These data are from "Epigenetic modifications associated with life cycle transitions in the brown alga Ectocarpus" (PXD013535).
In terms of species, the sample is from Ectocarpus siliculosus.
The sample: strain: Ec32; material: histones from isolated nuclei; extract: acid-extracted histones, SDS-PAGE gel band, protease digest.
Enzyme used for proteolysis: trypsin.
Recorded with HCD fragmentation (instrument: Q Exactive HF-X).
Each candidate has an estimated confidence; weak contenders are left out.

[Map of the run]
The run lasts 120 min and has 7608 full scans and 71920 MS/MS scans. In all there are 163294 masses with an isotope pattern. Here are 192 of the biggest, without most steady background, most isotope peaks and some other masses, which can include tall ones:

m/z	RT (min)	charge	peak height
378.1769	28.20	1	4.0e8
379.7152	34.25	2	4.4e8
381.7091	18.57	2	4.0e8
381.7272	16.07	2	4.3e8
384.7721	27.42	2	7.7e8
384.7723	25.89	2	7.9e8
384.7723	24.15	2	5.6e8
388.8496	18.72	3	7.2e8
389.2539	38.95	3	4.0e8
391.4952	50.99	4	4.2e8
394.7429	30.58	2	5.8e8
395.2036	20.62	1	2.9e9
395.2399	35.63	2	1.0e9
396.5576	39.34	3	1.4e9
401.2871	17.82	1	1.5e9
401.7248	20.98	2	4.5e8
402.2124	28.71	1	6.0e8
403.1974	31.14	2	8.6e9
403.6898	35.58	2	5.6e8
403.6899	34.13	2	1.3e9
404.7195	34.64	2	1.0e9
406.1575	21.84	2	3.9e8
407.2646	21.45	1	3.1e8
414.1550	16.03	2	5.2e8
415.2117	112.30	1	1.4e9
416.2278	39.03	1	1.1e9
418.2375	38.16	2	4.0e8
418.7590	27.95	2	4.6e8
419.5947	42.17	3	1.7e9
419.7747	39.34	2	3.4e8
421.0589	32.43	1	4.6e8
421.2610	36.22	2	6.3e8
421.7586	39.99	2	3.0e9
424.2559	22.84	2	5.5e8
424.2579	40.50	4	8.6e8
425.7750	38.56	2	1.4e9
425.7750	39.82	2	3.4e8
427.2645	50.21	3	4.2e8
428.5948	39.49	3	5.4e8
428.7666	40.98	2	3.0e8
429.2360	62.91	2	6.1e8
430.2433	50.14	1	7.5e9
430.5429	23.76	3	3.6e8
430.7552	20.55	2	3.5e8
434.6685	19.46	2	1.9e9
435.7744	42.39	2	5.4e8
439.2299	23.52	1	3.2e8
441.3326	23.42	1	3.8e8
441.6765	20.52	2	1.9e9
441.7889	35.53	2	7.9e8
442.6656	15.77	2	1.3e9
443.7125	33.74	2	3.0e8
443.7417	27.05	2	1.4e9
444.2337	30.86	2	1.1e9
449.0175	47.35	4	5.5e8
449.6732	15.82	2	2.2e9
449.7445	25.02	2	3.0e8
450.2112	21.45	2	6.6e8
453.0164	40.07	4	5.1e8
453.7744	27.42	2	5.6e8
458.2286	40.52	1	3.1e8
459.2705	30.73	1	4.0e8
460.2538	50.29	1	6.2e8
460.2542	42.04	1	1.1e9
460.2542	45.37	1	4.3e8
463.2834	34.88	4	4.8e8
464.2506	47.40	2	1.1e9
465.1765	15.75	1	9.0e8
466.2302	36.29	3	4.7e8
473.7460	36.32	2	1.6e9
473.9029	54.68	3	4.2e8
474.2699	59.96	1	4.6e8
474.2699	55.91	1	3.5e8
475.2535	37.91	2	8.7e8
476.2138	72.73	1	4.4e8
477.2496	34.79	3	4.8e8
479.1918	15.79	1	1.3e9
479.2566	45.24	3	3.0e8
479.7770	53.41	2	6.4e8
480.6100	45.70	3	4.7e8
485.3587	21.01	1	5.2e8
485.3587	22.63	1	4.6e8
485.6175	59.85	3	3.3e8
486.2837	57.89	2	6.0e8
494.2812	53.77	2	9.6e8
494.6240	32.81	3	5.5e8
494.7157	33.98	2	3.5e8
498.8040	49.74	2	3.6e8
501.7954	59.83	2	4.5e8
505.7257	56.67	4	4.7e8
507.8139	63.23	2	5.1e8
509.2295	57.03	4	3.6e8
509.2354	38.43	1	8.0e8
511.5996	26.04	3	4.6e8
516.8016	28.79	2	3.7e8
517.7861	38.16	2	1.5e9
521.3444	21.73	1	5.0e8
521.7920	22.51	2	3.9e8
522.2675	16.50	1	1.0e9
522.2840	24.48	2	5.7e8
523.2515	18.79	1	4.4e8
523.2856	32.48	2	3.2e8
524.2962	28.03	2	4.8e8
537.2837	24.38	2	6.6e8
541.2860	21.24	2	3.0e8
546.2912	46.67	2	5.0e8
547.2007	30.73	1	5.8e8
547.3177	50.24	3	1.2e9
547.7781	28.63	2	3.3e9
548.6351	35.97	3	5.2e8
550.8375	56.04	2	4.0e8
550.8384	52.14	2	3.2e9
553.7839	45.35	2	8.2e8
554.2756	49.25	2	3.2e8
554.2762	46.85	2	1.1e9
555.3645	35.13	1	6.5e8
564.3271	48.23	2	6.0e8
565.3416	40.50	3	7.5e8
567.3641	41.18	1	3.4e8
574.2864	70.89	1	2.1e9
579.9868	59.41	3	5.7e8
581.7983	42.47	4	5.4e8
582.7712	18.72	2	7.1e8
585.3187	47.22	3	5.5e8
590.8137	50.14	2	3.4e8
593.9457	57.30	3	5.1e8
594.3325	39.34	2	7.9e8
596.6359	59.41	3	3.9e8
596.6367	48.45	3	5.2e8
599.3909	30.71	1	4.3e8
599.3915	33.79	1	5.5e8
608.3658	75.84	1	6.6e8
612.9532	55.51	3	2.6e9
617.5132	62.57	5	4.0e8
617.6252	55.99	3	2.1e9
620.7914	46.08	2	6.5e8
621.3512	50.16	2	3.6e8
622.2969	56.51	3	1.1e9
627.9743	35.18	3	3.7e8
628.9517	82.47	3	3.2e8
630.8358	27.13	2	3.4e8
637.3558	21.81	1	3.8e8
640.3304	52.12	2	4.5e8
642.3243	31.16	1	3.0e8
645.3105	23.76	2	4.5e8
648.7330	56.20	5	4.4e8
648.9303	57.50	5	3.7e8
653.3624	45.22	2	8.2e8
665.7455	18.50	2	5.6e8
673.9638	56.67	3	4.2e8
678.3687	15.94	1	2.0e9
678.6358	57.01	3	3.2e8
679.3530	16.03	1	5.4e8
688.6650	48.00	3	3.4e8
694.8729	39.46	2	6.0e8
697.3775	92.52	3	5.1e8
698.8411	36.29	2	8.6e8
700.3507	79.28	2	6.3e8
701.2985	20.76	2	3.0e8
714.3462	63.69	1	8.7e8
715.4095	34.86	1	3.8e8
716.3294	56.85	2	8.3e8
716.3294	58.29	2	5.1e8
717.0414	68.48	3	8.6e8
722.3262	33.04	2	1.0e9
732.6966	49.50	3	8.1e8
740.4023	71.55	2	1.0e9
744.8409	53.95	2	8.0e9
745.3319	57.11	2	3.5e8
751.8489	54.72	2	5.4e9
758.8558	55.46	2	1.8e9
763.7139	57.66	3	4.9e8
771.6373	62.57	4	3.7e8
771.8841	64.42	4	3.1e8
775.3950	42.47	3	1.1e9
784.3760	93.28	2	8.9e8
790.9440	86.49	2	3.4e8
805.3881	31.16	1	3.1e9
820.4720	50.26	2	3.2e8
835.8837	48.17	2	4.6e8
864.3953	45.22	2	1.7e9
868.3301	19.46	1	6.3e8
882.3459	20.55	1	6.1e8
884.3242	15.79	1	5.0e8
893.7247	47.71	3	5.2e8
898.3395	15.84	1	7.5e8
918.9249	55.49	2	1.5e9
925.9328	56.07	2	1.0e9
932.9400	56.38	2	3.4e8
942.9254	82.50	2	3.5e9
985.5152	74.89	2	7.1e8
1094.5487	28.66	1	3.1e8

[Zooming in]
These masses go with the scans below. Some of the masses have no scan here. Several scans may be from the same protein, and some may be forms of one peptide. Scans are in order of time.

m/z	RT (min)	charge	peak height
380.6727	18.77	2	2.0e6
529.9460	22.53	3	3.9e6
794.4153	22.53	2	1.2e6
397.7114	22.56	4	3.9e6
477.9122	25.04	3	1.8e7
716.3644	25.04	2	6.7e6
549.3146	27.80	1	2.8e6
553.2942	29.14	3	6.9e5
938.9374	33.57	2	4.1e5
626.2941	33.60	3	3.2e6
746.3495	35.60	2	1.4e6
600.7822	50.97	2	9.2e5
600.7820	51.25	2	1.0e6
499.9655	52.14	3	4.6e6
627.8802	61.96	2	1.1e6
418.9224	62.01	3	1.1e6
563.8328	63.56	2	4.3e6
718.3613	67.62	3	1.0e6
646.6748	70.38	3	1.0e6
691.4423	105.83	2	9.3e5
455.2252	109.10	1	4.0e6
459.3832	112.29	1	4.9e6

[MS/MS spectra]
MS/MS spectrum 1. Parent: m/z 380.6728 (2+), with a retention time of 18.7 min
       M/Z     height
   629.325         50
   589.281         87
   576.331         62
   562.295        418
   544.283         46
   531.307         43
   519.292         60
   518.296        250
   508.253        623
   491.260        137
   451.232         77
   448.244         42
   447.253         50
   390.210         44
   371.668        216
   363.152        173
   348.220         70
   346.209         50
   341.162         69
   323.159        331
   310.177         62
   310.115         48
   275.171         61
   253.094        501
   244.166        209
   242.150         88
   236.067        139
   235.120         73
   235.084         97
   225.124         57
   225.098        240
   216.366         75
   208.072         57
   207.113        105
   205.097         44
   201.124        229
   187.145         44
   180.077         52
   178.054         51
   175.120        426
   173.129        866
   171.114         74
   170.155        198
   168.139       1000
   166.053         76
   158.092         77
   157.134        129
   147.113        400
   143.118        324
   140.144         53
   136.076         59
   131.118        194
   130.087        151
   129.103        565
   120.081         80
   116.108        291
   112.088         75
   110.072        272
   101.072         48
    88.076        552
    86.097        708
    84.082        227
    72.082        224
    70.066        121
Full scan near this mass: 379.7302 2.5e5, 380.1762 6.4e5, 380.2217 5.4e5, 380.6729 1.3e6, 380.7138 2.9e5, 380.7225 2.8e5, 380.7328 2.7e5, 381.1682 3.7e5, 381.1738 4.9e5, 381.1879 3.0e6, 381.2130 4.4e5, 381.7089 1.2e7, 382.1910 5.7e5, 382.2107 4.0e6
Top candidate: unassigned

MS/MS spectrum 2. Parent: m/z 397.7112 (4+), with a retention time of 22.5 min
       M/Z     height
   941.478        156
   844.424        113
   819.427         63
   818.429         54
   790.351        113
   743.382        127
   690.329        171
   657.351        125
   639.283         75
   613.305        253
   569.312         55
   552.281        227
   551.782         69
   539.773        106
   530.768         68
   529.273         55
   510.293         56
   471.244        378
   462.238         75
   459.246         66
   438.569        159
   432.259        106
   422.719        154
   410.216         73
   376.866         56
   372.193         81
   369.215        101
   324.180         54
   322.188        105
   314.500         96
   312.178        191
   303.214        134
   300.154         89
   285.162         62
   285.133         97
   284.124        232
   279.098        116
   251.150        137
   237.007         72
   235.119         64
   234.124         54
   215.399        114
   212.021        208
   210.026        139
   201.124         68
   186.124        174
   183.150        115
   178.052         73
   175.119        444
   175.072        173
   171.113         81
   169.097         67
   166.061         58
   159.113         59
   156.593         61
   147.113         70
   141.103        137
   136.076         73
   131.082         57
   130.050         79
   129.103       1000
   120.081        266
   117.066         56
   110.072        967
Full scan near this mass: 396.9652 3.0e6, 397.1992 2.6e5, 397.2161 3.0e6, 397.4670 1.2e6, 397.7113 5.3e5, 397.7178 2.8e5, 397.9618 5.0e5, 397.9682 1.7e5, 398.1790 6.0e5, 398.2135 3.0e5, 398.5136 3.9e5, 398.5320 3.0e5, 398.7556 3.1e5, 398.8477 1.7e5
Top candidate: PADLLHPTSSHEKR (0.99)
Protein: 40S ribosomal protein S27 (Esi_0027_0086, D7FUE0)
Fragment annotation: 175.119 = y1, 303.214 = y2, 432.259 = y3, 569.312 = y4, 285.162 = y4^2, 743.382 = y6, 372.193 = y6^2, 844.424 = y7, 422.719 = y7^2, 941.478 = y8, 471.244 = y8^2, 314.500 = y8^3, 539.773 = y9^2, 169.097 = b2, 284.124 = b3, 510.293 = b5, 324.180 = b6^2, 552.281 = y4-17, 462.238 = y8-18^2, 530.768 = y9-18^2, 141.103 = a2, 175.072 = SS internal, 235.119 = HP internal, 251.150 = LH internal, 300.154 = ADL internal, 110.072 = imm. H

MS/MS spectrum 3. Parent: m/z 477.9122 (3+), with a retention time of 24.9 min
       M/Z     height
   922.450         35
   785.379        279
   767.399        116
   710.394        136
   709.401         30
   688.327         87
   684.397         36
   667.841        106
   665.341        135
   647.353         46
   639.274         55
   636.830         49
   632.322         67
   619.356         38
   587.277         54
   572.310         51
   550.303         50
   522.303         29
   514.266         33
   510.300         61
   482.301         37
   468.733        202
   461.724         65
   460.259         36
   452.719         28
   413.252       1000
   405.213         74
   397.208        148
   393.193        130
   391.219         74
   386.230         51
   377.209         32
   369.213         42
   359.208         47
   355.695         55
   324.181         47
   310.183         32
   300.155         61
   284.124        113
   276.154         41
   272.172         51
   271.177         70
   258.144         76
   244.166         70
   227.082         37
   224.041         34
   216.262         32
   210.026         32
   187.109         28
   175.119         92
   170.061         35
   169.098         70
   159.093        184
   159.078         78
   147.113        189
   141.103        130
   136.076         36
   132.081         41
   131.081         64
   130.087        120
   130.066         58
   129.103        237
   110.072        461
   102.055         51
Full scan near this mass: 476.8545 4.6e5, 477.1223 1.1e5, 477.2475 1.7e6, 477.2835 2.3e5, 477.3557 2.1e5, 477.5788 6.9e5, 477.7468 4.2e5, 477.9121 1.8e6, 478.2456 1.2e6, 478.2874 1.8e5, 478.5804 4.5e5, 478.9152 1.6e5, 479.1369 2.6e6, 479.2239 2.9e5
Compared with scan 2, the neutral mass is about 156.10 Da lighter. Recurring here: scan 2's b2, b3 and b6^2. Moved by the same mass: that scan's y2 to 147.113 (y1 here), y3 to 276.154 (y2 here), y6 to 587.277 (y5 here), y7 to 688.327 (y6 here), y8 to 785.379 (y7 here).
Top candidate: PADLLHPTSSHEK (0.99)
Protein: 40S ribosomal protein S27 (Esi_0027_0086, D7FUE0)
Fragment annotation: 147.113 = y1, 276.154 = y2, 587.277 = y5, 688.327 = y6, 785.379 = y7, 393.193 = y7^2, 461.724 = y8^2, 632.322 = y11^2, 667.841 = y12^2, 169.098 = b2, 284.124 = b3, 397.208 = b4, 647.353 = b6, 324.181 = b6^2, 129.103 = y1-18, 130.087 = y1-17, 258.144 = y2-18, 130.066 = y2-17^2, 452.719 = y8-18^2, 141.103 = a2, 369.213 = a4, 619.356 = a6, 300.155 = ADL internal, 639.274 = PTSSHE internal, 102.055 = imm. E, 110.072 = imm. H

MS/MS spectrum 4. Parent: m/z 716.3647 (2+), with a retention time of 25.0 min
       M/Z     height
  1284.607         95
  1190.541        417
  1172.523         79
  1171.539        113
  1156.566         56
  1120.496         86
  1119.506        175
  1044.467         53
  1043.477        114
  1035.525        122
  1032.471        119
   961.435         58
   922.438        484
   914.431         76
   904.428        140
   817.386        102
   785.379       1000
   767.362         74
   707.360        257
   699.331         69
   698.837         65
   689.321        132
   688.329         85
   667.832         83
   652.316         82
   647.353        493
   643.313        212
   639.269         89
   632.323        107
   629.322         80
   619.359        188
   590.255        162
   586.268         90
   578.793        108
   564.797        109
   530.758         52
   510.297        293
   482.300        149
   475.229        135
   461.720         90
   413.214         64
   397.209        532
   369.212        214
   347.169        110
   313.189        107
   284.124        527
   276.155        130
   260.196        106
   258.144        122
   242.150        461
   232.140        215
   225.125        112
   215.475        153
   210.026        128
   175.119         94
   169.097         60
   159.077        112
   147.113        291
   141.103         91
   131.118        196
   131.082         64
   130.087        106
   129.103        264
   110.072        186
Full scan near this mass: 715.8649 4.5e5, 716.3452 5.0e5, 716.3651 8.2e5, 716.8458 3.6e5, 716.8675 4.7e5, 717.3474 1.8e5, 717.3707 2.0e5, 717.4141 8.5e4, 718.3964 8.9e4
Same neutral mass as scan 3, in a different charge state and at about the same time. Recurring here: scan 3's b6, y1, y2, y6, y7, y8^2, y11^2 and y12^2.
Top candidate: PADLLHPTSSHEK (0.99)
Protein: 40S ribosomal protein S27 (Esi_0027_0086, D7FUE0)
Fragment annotation: 147.113 = y1, 276.155 = y2, 413.214 = y3, 688.329 = y6, 785.379 = y7, 922.438 = y8, 461.720 = y8^2, 1035.525 = y9, 632.323 = y11^2, 667.832 = y12^2, 169.097 = b2, 284.124 = b3, 397.209 = b4, 510.297 = b5, 647.353 = b6, 1156.566 = b11, 578.793 = b11^2, 643.313 = b12^2, 129.103 = y1-18, 130.087 = y1-17, 258.144 = y2-18, 767.362 = y7-18, 904.428 = y8-18, 141.103 = a2, 369.212 = a4, 482.300 = a5, 619.359 = a6, 707.360 = precursor-18^2, 110.072 = imm. H

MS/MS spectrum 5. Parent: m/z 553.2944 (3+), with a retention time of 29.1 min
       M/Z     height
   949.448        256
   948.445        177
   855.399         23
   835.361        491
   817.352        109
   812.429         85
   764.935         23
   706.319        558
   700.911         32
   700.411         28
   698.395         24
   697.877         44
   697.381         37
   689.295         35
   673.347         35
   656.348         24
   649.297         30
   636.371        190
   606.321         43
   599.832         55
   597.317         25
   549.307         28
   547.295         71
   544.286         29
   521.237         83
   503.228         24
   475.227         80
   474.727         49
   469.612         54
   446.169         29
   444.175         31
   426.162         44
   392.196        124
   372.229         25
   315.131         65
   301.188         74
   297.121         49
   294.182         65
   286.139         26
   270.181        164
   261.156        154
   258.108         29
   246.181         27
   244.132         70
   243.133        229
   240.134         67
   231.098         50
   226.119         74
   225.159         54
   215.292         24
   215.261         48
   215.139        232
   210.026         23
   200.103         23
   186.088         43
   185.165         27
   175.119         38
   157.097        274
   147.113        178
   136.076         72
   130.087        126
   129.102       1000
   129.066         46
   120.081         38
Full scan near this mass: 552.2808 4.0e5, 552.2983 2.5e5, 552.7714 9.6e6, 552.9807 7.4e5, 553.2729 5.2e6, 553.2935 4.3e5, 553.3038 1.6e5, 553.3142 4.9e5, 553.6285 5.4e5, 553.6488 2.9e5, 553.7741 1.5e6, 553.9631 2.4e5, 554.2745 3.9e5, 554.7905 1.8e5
Top candidate: QALM(+15.99)TTVSRPANAPGK (0.90)
Protein: Uncharacterized protein (Esi_0179_0035, D7FND7)
Fragment annotation: 147.113 = y1, 301.188 = y3, 372.229 = y4, 549.307 = y11^2, 599.832 = y12^2, 673.347 = y13^2, 200.103 = b2, 129.102 = y1-18, 130.087 = y1-17, 547.295 = precursor-18^3
Probably mixed in: GVIEGQEMNK (2+, m/z 552.77): 157.097 = b2, 261.156 = y2, 270.181 = b3, 392.196 = y3, 521.237 = y4, 649.297 = y5, 706.319 = y6, 835.361 = y7, 948.445 = y8

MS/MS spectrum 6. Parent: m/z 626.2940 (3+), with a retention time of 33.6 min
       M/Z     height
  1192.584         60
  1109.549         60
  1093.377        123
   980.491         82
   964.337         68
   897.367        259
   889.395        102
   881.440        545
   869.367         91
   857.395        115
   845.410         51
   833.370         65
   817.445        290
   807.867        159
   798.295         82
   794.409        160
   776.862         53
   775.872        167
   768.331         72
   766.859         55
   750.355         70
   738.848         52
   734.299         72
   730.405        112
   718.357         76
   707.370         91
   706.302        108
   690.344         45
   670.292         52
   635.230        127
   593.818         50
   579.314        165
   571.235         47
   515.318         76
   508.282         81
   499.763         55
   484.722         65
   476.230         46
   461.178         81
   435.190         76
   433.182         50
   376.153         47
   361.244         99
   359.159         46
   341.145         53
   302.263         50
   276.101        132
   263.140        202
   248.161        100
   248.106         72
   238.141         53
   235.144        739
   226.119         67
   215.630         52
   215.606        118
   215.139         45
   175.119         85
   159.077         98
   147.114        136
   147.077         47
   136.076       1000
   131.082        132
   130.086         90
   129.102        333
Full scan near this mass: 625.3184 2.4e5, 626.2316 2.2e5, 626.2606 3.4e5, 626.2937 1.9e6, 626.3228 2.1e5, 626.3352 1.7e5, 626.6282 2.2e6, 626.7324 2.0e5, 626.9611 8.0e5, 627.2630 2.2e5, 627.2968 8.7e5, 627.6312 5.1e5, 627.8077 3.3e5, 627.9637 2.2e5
Top candidate: VYDDKM(+15.99)EVSSQAM(+15.99)LTK (0.99)
Protein: Uncharacterized protein (Esi_0136_0031, D7FJR1)
Fragment annotation: 147.114 = y1, 248.161 = y2, 361.244 = y3, 508.282 = y4, 579.314 = y5, 707.370 = y6, 794.409 = y7, 881.440 = y8, 980.491 = y9, 1109.549 = y10, 750.355 = y13^2, 807.867 = y14^2, 889.395 = y15^2, 263.140 = b2, 768.331 = b6, 897.367 = b7, 129.102 = y1-18, 130.086 = y1-17, 515.318 = y5-64, 690.344 = y6-17, 730.405 = y7-64, 817.445 = y8-64, 1192.584 = y11-64, 718.357 = y13-64^2, 775.872 = y14-64^2, 376.153 = b6-17^2, 833.370 = b7-64, 235.144 = a2, 869.367 = a7, 215.139 = LT internal, 359.159 = DDK internal, 136.076 = imm. Y

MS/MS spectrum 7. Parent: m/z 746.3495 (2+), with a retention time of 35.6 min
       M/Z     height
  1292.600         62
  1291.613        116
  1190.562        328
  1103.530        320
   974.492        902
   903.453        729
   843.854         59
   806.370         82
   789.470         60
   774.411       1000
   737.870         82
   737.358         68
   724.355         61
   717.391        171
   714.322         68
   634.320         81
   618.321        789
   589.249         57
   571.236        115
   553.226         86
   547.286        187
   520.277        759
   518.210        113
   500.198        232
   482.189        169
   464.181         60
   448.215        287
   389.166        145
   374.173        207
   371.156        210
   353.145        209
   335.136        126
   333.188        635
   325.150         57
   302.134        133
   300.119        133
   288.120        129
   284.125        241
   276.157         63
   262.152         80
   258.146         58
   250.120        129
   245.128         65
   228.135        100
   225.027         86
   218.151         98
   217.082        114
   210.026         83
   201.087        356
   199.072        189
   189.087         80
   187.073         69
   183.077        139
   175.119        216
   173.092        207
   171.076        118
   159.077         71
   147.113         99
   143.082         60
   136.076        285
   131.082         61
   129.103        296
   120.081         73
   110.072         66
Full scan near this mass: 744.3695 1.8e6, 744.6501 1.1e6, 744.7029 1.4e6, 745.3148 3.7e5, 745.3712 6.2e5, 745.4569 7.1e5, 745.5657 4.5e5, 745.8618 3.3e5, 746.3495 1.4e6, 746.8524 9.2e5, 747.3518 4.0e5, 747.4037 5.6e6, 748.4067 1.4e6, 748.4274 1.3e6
Top candidate: EATSEAEGVAVDGTR (0.99)
Protein: Uncharacterized protein (Esi_0179_0035, D7FND7)
Fragment annotation: 175.119 = y1, 333.188 = y3, 448.215 = y4, 547.286 = y5, 618.321 = y6, 717.391 = y7, 774.411 = y8, 903.453 = y9, 974.492 = y10, 1103.530 = y11, 1190.562 = y12, 1291.613 = y13, 201.087 = b2, 302.134 = b3, 389.166 = b4, 518.210 = b5, 589.249 = b6, 183.077 = b2-18, 284.125 = b3-18, 371.156 = b4-18, 500.198 = b5-18, 571.236 = b6-18, 173.092 = a2, 131.082 = GT-28 internal, 159.077 = GT internal, 171.076 = TS-18 internal, 187.073 = EG internal, 189.087 = TS internal, 199.072 = SE-18 internal, 217.082 = SE internal, 228.135 = GVA internal, 288.120 = SEA internal

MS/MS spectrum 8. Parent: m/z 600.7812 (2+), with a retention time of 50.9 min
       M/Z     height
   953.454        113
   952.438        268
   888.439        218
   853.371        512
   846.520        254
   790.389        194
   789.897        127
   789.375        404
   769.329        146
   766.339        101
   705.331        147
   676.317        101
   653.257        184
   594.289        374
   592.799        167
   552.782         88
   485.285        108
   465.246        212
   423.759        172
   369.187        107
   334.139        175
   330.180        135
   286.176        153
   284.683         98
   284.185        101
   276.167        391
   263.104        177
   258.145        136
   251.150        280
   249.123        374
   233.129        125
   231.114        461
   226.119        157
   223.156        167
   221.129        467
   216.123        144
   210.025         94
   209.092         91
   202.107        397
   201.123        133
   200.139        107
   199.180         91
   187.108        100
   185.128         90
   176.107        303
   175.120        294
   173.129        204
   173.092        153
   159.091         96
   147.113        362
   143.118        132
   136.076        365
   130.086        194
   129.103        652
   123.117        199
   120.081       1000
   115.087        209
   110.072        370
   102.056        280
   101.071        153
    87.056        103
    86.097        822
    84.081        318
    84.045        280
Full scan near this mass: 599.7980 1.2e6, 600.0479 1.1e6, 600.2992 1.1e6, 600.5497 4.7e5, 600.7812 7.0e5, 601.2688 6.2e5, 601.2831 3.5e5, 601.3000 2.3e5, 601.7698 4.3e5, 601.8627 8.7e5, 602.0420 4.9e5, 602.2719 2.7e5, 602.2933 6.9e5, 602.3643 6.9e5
Top candidate: FTVSLM(+15.99)DDTR (0.99)
Protein: Uncharacterized protein (Esi_0136_0031, D7FJR1)
Fragment annotation: 175.120 = y1, 276.167 = y2, 653.257 = y5, 766.339 = y6, 853.371 = y7, 952.438 = y8, 249.123 = b2, 789.375 = y7-64, 888.439 = y8-64, 231.114 = b2-18, 330.180 = b3-18, 221.129 = a2, 86.097 = imm. L/I, 120.081 = imm. F

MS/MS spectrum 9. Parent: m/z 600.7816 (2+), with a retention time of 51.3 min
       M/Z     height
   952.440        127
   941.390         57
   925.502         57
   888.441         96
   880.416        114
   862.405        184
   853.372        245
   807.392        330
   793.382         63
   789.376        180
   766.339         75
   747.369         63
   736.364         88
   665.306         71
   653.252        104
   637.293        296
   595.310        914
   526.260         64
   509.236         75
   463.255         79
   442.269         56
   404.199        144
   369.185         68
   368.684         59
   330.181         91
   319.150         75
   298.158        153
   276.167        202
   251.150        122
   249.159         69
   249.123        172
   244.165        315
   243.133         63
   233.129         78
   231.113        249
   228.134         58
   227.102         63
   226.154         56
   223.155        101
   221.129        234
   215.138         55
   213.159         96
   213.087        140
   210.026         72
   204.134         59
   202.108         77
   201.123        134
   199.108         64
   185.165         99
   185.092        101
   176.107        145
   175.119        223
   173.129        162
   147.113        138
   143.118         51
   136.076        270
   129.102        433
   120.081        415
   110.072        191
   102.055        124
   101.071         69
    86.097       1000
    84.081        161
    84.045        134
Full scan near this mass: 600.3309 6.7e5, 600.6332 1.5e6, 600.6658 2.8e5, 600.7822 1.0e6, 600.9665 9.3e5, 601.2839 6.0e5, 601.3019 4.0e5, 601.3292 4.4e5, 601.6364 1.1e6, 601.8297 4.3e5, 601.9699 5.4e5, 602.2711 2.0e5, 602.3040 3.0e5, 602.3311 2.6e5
Same precursor as scan 8 and at about the same time. Shared peaks include that scan's b2, y1, y2, y5, y6, y7 and y8.
Top candidate: FTVSLM(+15.99)DDTR (0.99)
Protein: Uncharacterized protein (Esi_0136_0031, D7FJR1)
Fragment annotation: 175.119 = y1, 276.167 = y2, 653.252 = y5, 766.339 = y6, 853.372 = y7, 952.440 = y8, 249.123 = b2, 789.376 = y7-64, 888.441 = y8-64, 231.113 = b2-18, 330.181 = b3-18, 221.129 = a2, 86.097 = imm. L/I, 120.081 = imm. F

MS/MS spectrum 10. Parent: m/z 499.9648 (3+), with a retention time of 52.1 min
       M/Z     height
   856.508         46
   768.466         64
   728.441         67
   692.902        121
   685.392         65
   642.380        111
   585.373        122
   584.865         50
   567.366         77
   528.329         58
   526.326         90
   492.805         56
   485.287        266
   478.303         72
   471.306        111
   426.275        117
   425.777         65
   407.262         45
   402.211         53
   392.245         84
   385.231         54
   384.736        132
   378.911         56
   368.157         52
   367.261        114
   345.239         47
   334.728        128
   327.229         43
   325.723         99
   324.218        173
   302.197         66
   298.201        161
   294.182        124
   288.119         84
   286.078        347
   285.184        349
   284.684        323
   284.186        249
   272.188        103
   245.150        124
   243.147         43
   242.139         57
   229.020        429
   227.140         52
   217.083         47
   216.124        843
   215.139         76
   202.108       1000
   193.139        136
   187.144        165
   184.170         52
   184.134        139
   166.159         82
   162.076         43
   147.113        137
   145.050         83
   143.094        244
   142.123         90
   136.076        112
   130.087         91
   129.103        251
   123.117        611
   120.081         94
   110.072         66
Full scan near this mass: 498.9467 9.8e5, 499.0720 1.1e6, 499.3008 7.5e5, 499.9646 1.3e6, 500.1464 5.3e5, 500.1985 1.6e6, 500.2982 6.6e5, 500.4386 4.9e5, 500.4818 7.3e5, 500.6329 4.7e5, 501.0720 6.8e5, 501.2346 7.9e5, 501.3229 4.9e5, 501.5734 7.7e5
Top candidate: LTDAIKQHLALFK (0.90)
Protein: Uncharacterized protein (Esi_0136_0031, D7FJR1)
Fragment annotation: 147.113 = y1, 294.182 = y2, 407.262 = y3, 478.303 = y4, 728.441 = y6, 856.508 = y7, 492.805 = y8^2, 584.865 = y10^2, 692.902 = y12^2, 215.139 = b2, 642.380 = b6, 129.103 = y1-18, 130.087 = y1-17, 187.144 = a2, 110.072 = imm. H, 120.081 = imm. F

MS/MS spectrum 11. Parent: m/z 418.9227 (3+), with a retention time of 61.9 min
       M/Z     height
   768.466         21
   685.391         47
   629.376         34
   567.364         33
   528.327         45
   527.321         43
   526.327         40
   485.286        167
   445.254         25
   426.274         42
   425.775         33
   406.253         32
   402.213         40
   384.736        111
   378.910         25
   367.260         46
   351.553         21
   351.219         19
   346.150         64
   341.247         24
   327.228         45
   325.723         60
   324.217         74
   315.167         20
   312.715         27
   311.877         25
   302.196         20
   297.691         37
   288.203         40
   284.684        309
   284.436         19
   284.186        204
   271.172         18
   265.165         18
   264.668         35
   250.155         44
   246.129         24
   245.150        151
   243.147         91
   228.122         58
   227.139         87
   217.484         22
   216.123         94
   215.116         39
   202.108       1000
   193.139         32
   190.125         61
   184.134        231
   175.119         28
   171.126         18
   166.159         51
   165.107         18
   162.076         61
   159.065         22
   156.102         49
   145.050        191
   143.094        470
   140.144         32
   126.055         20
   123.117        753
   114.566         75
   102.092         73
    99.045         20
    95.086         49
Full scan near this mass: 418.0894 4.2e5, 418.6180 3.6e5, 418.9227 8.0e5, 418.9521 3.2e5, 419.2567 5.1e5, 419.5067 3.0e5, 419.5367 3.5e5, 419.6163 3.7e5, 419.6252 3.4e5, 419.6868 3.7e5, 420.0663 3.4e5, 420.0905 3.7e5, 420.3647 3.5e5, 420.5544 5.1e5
Top candidate: KLADVVNNILR (0.90)
Protein: Uncharacterized protein (Esi_0136_0031, D7FJR1)
Fragment annotation: 175.119 = y1, 288.203 = y2, 629.376 = y5, 527.321 = b5, 271.172 = y2-17

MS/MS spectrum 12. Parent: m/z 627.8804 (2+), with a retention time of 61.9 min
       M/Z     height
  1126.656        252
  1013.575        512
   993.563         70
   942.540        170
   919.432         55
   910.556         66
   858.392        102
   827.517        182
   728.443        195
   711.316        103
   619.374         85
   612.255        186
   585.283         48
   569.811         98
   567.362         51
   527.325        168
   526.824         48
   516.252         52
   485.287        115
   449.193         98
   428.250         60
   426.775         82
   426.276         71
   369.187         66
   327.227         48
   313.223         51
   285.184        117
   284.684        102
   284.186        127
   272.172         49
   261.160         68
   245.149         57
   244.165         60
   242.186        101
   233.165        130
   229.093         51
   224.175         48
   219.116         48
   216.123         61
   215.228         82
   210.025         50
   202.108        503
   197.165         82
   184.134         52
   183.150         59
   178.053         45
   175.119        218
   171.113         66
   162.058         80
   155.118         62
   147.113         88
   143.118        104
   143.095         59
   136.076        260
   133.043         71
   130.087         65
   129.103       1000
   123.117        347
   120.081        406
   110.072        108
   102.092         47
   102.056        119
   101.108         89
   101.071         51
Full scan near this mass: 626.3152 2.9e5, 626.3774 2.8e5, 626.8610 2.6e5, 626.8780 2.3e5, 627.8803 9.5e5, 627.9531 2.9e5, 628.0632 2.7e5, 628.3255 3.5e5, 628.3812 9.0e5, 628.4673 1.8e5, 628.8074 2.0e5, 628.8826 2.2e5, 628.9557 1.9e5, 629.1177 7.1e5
Top candidate: KLADVVNNILR (0.99)
Protein: Uncharacterized protein (Esi_0136_0031, D7FJR1)
Fragment annotation: 175.119 = y1, 728.443 = y6, 827.517 = y7, 942.540 = y8, 1013.575 = y9, 1126.656 = y10, 242.186 = b2, 313.223 = b3, 428.250 = b4, 527.325 = b5, 224.175 = b2-18, 101.108 = a1, 619.374 = precursor-17^2

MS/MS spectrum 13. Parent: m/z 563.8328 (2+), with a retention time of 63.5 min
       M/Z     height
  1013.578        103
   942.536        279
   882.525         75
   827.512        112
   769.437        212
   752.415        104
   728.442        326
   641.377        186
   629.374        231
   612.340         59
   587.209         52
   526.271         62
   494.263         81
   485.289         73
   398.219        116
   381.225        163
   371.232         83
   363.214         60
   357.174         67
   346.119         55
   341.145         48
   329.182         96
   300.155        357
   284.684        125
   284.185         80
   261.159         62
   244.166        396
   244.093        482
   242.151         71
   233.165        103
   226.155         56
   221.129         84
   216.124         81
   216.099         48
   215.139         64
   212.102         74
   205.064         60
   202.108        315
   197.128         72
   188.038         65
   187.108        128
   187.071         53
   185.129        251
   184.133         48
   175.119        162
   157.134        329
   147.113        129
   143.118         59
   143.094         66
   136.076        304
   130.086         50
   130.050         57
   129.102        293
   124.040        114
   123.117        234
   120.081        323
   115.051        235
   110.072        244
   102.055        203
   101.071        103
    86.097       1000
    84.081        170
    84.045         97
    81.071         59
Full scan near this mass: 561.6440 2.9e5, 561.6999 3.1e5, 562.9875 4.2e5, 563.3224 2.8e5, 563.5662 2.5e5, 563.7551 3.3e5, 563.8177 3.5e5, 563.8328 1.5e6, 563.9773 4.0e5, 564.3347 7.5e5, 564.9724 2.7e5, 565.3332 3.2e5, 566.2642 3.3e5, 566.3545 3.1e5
Compared with scan 12, this peptide measures about 128.10 Da lighter. Recurring here: that scan's y1, y6, y7, y8 and y9. Shifted by that mass: scan 12's b3 to 185.129 (b2 here), b4 to 300.155 (b3 here).
Top candidate: LADVVNNILR (0.99)
Protein: Uncharacterized protein (Esi_0136_0031, D7FJR1)
Fragment annotation: 175.119 = y1, 629.374 = y5, 728.442 = y6, 827.512 = y7, 942.536 = y8, 1013.578 = y9, 185.129 = b2, 300.155 = b3, 612.340 = b6, 157.134 = a2, 86.097 = imm. L/I

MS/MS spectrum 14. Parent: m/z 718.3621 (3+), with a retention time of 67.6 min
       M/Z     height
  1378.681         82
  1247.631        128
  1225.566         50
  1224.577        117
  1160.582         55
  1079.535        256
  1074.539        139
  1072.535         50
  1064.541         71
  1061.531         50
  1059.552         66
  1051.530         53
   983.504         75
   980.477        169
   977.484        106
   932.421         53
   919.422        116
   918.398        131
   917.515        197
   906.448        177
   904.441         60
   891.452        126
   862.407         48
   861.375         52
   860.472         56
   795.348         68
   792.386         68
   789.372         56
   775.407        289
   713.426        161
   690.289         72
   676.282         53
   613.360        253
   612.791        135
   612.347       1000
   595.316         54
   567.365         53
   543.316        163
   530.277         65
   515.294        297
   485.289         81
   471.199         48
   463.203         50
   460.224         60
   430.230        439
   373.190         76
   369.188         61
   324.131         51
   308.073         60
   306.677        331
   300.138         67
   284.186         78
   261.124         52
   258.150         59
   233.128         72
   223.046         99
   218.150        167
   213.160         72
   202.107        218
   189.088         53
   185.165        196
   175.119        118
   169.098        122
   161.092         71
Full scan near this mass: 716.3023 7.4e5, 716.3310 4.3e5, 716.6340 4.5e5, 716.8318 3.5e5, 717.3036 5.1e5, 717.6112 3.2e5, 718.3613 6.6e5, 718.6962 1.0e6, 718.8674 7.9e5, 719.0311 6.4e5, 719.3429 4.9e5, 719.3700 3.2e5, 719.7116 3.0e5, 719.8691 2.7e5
Top candidate: TSPTLDHLDVPAMYPPSGVR (0.90)
Protein: Uncharacterized protein (Esi_0179_0035, D7FND7)
Fragment annotation: 175.119 = y1, 515.294 = y5, 258.150 = y5^2, 612.347 = y6, 306.677 = y6^2, 775.407 = y7, 906.448 = y8, 977.484 = y9, 1074.539 = y10, 189.088 = b2, 980.477 = b9, 1079.535 = b10, 1247.631 = b12, 1378.681 = b13, 595.316 = y6-17, 1061.531 = b10-18, 161.092 = a2, 169.098 = PA internal, 233.128 = YP-28 internal, 261.124 = YP internal, 300.138 = PAM internal, 463.203 = PAMY internal

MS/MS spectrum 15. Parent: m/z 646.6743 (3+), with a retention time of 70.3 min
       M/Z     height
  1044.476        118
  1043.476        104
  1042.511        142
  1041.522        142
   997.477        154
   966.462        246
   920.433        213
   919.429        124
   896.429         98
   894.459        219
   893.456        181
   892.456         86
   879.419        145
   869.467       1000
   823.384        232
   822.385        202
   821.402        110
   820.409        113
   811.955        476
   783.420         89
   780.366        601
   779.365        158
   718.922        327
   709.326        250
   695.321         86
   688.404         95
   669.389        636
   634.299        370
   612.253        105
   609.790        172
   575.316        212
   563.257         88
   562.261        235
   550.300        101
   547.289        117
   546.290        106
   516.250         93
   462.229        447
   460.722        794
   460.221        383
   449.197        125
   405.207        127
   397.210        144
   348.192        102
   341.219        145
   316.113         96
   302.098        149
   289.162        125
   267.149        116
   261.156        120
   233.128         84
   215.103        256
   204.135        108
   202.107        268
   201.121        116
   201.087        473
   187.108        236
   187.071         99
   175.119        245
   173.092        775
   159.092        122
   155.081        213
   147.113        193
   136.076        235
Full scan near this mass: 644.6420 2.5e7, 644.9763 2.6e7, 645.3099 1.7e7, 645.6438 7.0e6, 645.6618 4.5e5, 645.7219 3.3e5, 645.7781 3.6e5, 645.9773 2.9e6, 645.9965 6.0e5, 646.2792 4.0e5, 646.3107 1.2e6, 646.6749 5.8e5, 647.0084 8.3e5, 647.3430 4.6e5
Top candidate: AEDGEVPRPLWLLGGSGGK (0.99)
Protein: Uncharacterized protein (Esi_0179_0035, D7FND7)
Fragment annotation: 147.113 = y1, 204.135 = y2, 261.156 = y3, 348.192 = y4, 405.207 = y5, 462.229 = y6, 575.316 = y7, 688.404 = y8, 669.389 = y13^2, 718.922 = y14^2, 811.955 = y16^2, 869.467 = y17^2, 201.087 = b2, 316.113 = b3, 187.108 = y2-17, 173.092 = a2, 302.098 = EDG internal, 341.219 = LLGG internal, 159.092 = imm. W

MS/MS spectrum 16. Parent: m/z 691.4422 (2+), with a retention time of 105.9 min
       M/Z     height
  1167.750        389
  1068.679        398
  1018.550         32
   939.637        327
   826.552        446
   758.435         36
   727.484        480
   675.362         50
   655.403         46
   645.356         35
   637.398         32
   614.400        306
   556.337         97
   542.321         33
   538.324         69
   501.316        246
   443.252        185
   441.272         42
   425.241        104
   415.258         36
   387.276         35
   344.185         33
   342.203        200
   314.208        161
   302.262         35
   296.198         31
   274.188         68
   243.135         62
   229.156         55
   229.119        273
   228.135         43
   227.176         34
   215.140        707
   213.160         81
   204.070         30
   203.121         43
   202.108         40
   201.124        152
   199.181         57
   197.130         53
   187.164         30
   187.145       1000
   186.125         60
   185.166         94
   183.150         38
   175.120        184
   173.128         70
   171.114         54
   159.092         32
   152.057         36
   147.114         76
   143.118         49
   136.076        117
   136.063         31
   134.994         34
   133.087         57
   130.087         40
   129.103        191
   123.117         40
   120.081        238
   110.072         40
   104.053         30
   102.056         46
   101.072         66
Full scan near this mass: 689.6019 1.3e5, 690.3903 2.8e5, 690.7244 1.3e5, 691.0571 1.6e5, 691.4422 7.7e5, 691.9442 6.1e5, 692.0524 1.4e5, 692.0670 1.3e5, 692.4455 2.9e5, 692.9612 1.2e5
Top candidate: TIVELVLLNLVR (0.99)
Protein: Uncharacterized protein (Esi_0179_0035, D7FND7)
Fragment annotation: 175.120 = y1, 274.188 = y2, 387.276 = y3, 501.316 = y4, 614.400 = y5, 727.484 = y6, 826.552 = y7, 939.637 = y8, 1068.679 = y9, 1167.750 = y10, 215.140 = b2, 314.208 = b3, 443.252 = b4, 556.337 = b5, 655.403 = b6, 197.130 = b2-18, 296.198 = b3-18, 425.241 = b4-18, 538.324 = b5-18, 637.398 = b6-18, 187.145 = a2, 415.258 = a4, 185.166 = IV-28 internal, 199.181 = LL-28 internal, 201.124 = VE-28 internal, 213.160 = IV internal, 227.176 = LL internal, 228.135 = LN internal, 229.119 = VE internal, 243.135 = EL internal, 342.203 = IVE internal, 441.272 = VELV internal, 102.056 = imm. E

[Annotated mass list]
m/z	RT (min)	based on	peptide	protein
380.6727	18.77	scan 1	not assigned	-
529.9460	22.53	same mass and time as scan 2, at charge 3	PADLLHPTSSHEKR	40S ribosomal protein S27 (D7FUE0)
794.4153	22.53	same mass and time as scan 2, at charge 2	PADLLHPTSSHEKR	40S ribosomal protein S27 (D7FUE0)
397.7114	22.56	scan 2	PADLLHPTSSHEKR	40S ribosomal protein S27 (D7FUE0)
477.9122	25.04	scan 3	PADLLHPTSSHEK	40S ribosomal protein S27 (D7FUE0)
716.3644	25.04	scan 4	PADLLHPTSSHEK	40S ribosomal protein S27 (D7FUE0)
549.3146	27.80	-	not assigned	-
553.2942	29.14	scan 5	QALM(+15.99)TTVSRPANAPGK	Uncharacterized protein (D7FND7)
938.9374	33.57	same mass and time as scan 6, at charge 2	VYDDKM(+15.99)EVSSQAM(+15.99)LTK	Uncharacterized protein (D7FJR1)
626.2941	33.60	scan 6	VYDDKM(+15.99)EVSSQAM(+15.99)LTK	Uncharacterized protein (D7FJR1)
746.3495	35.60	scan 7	EATSEAEGVAVDGTR	Uncharacterized protein (D7FND7)
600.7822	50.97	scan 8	FTVSLM(+15.99)DDTR	Uncharacterized protein (D7FJR1)
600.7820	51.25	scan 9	FTVSLM(+15.99)DDTR	Uncharacterized protein (D7FJR1)
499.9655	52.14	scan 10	LTDAIKQHLALFK	Uncharacterized protein (D7FJR1)
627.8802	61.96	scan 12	KLADVVNNILR	Uncharacterized protein (D7FJR1)
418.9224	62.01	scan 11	KLADVVNNILR	Uncharacterized protein (D7FJR1)
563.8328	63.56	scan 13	LADVVNNILR	Uncharacterized protein (D7FJR1)
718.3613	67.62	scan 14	TSPTLDHLDVPAMYPPSGVR	Uncharacterized protein (D7FND7)
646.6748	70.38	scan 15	AEDGEVPRPLWLLGGSGGK	Uncharacterized protein (D7FND7)
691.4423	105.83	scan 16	TIVELVLLNLVR	Uncharacterized protein (D7FND7)
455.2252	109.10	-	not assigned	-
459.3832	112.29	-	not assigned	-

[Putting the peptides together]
- Scans 2, 3 and 4: 2 peptides of 40S ribosomal protein S27 (Esi_0027_0086, D7FUE0). These scans cover residues 2-15 of its 82 residues.
- Scans 5, 7, 14, 15 and 16: 5 peptides of Uncharacterized protein (Esi_0179_0035, D7FND7). These scans cover residues 76-157 of its 709 residues.
- Scans 6, 8, 9, 10, 11, 12 and 13: 5 peptides of Uncharacterized protein (Esi_0136_0031, D7FJR1). These scans cover residues 62-71, 83-93 and 146-174 of its 174 residues.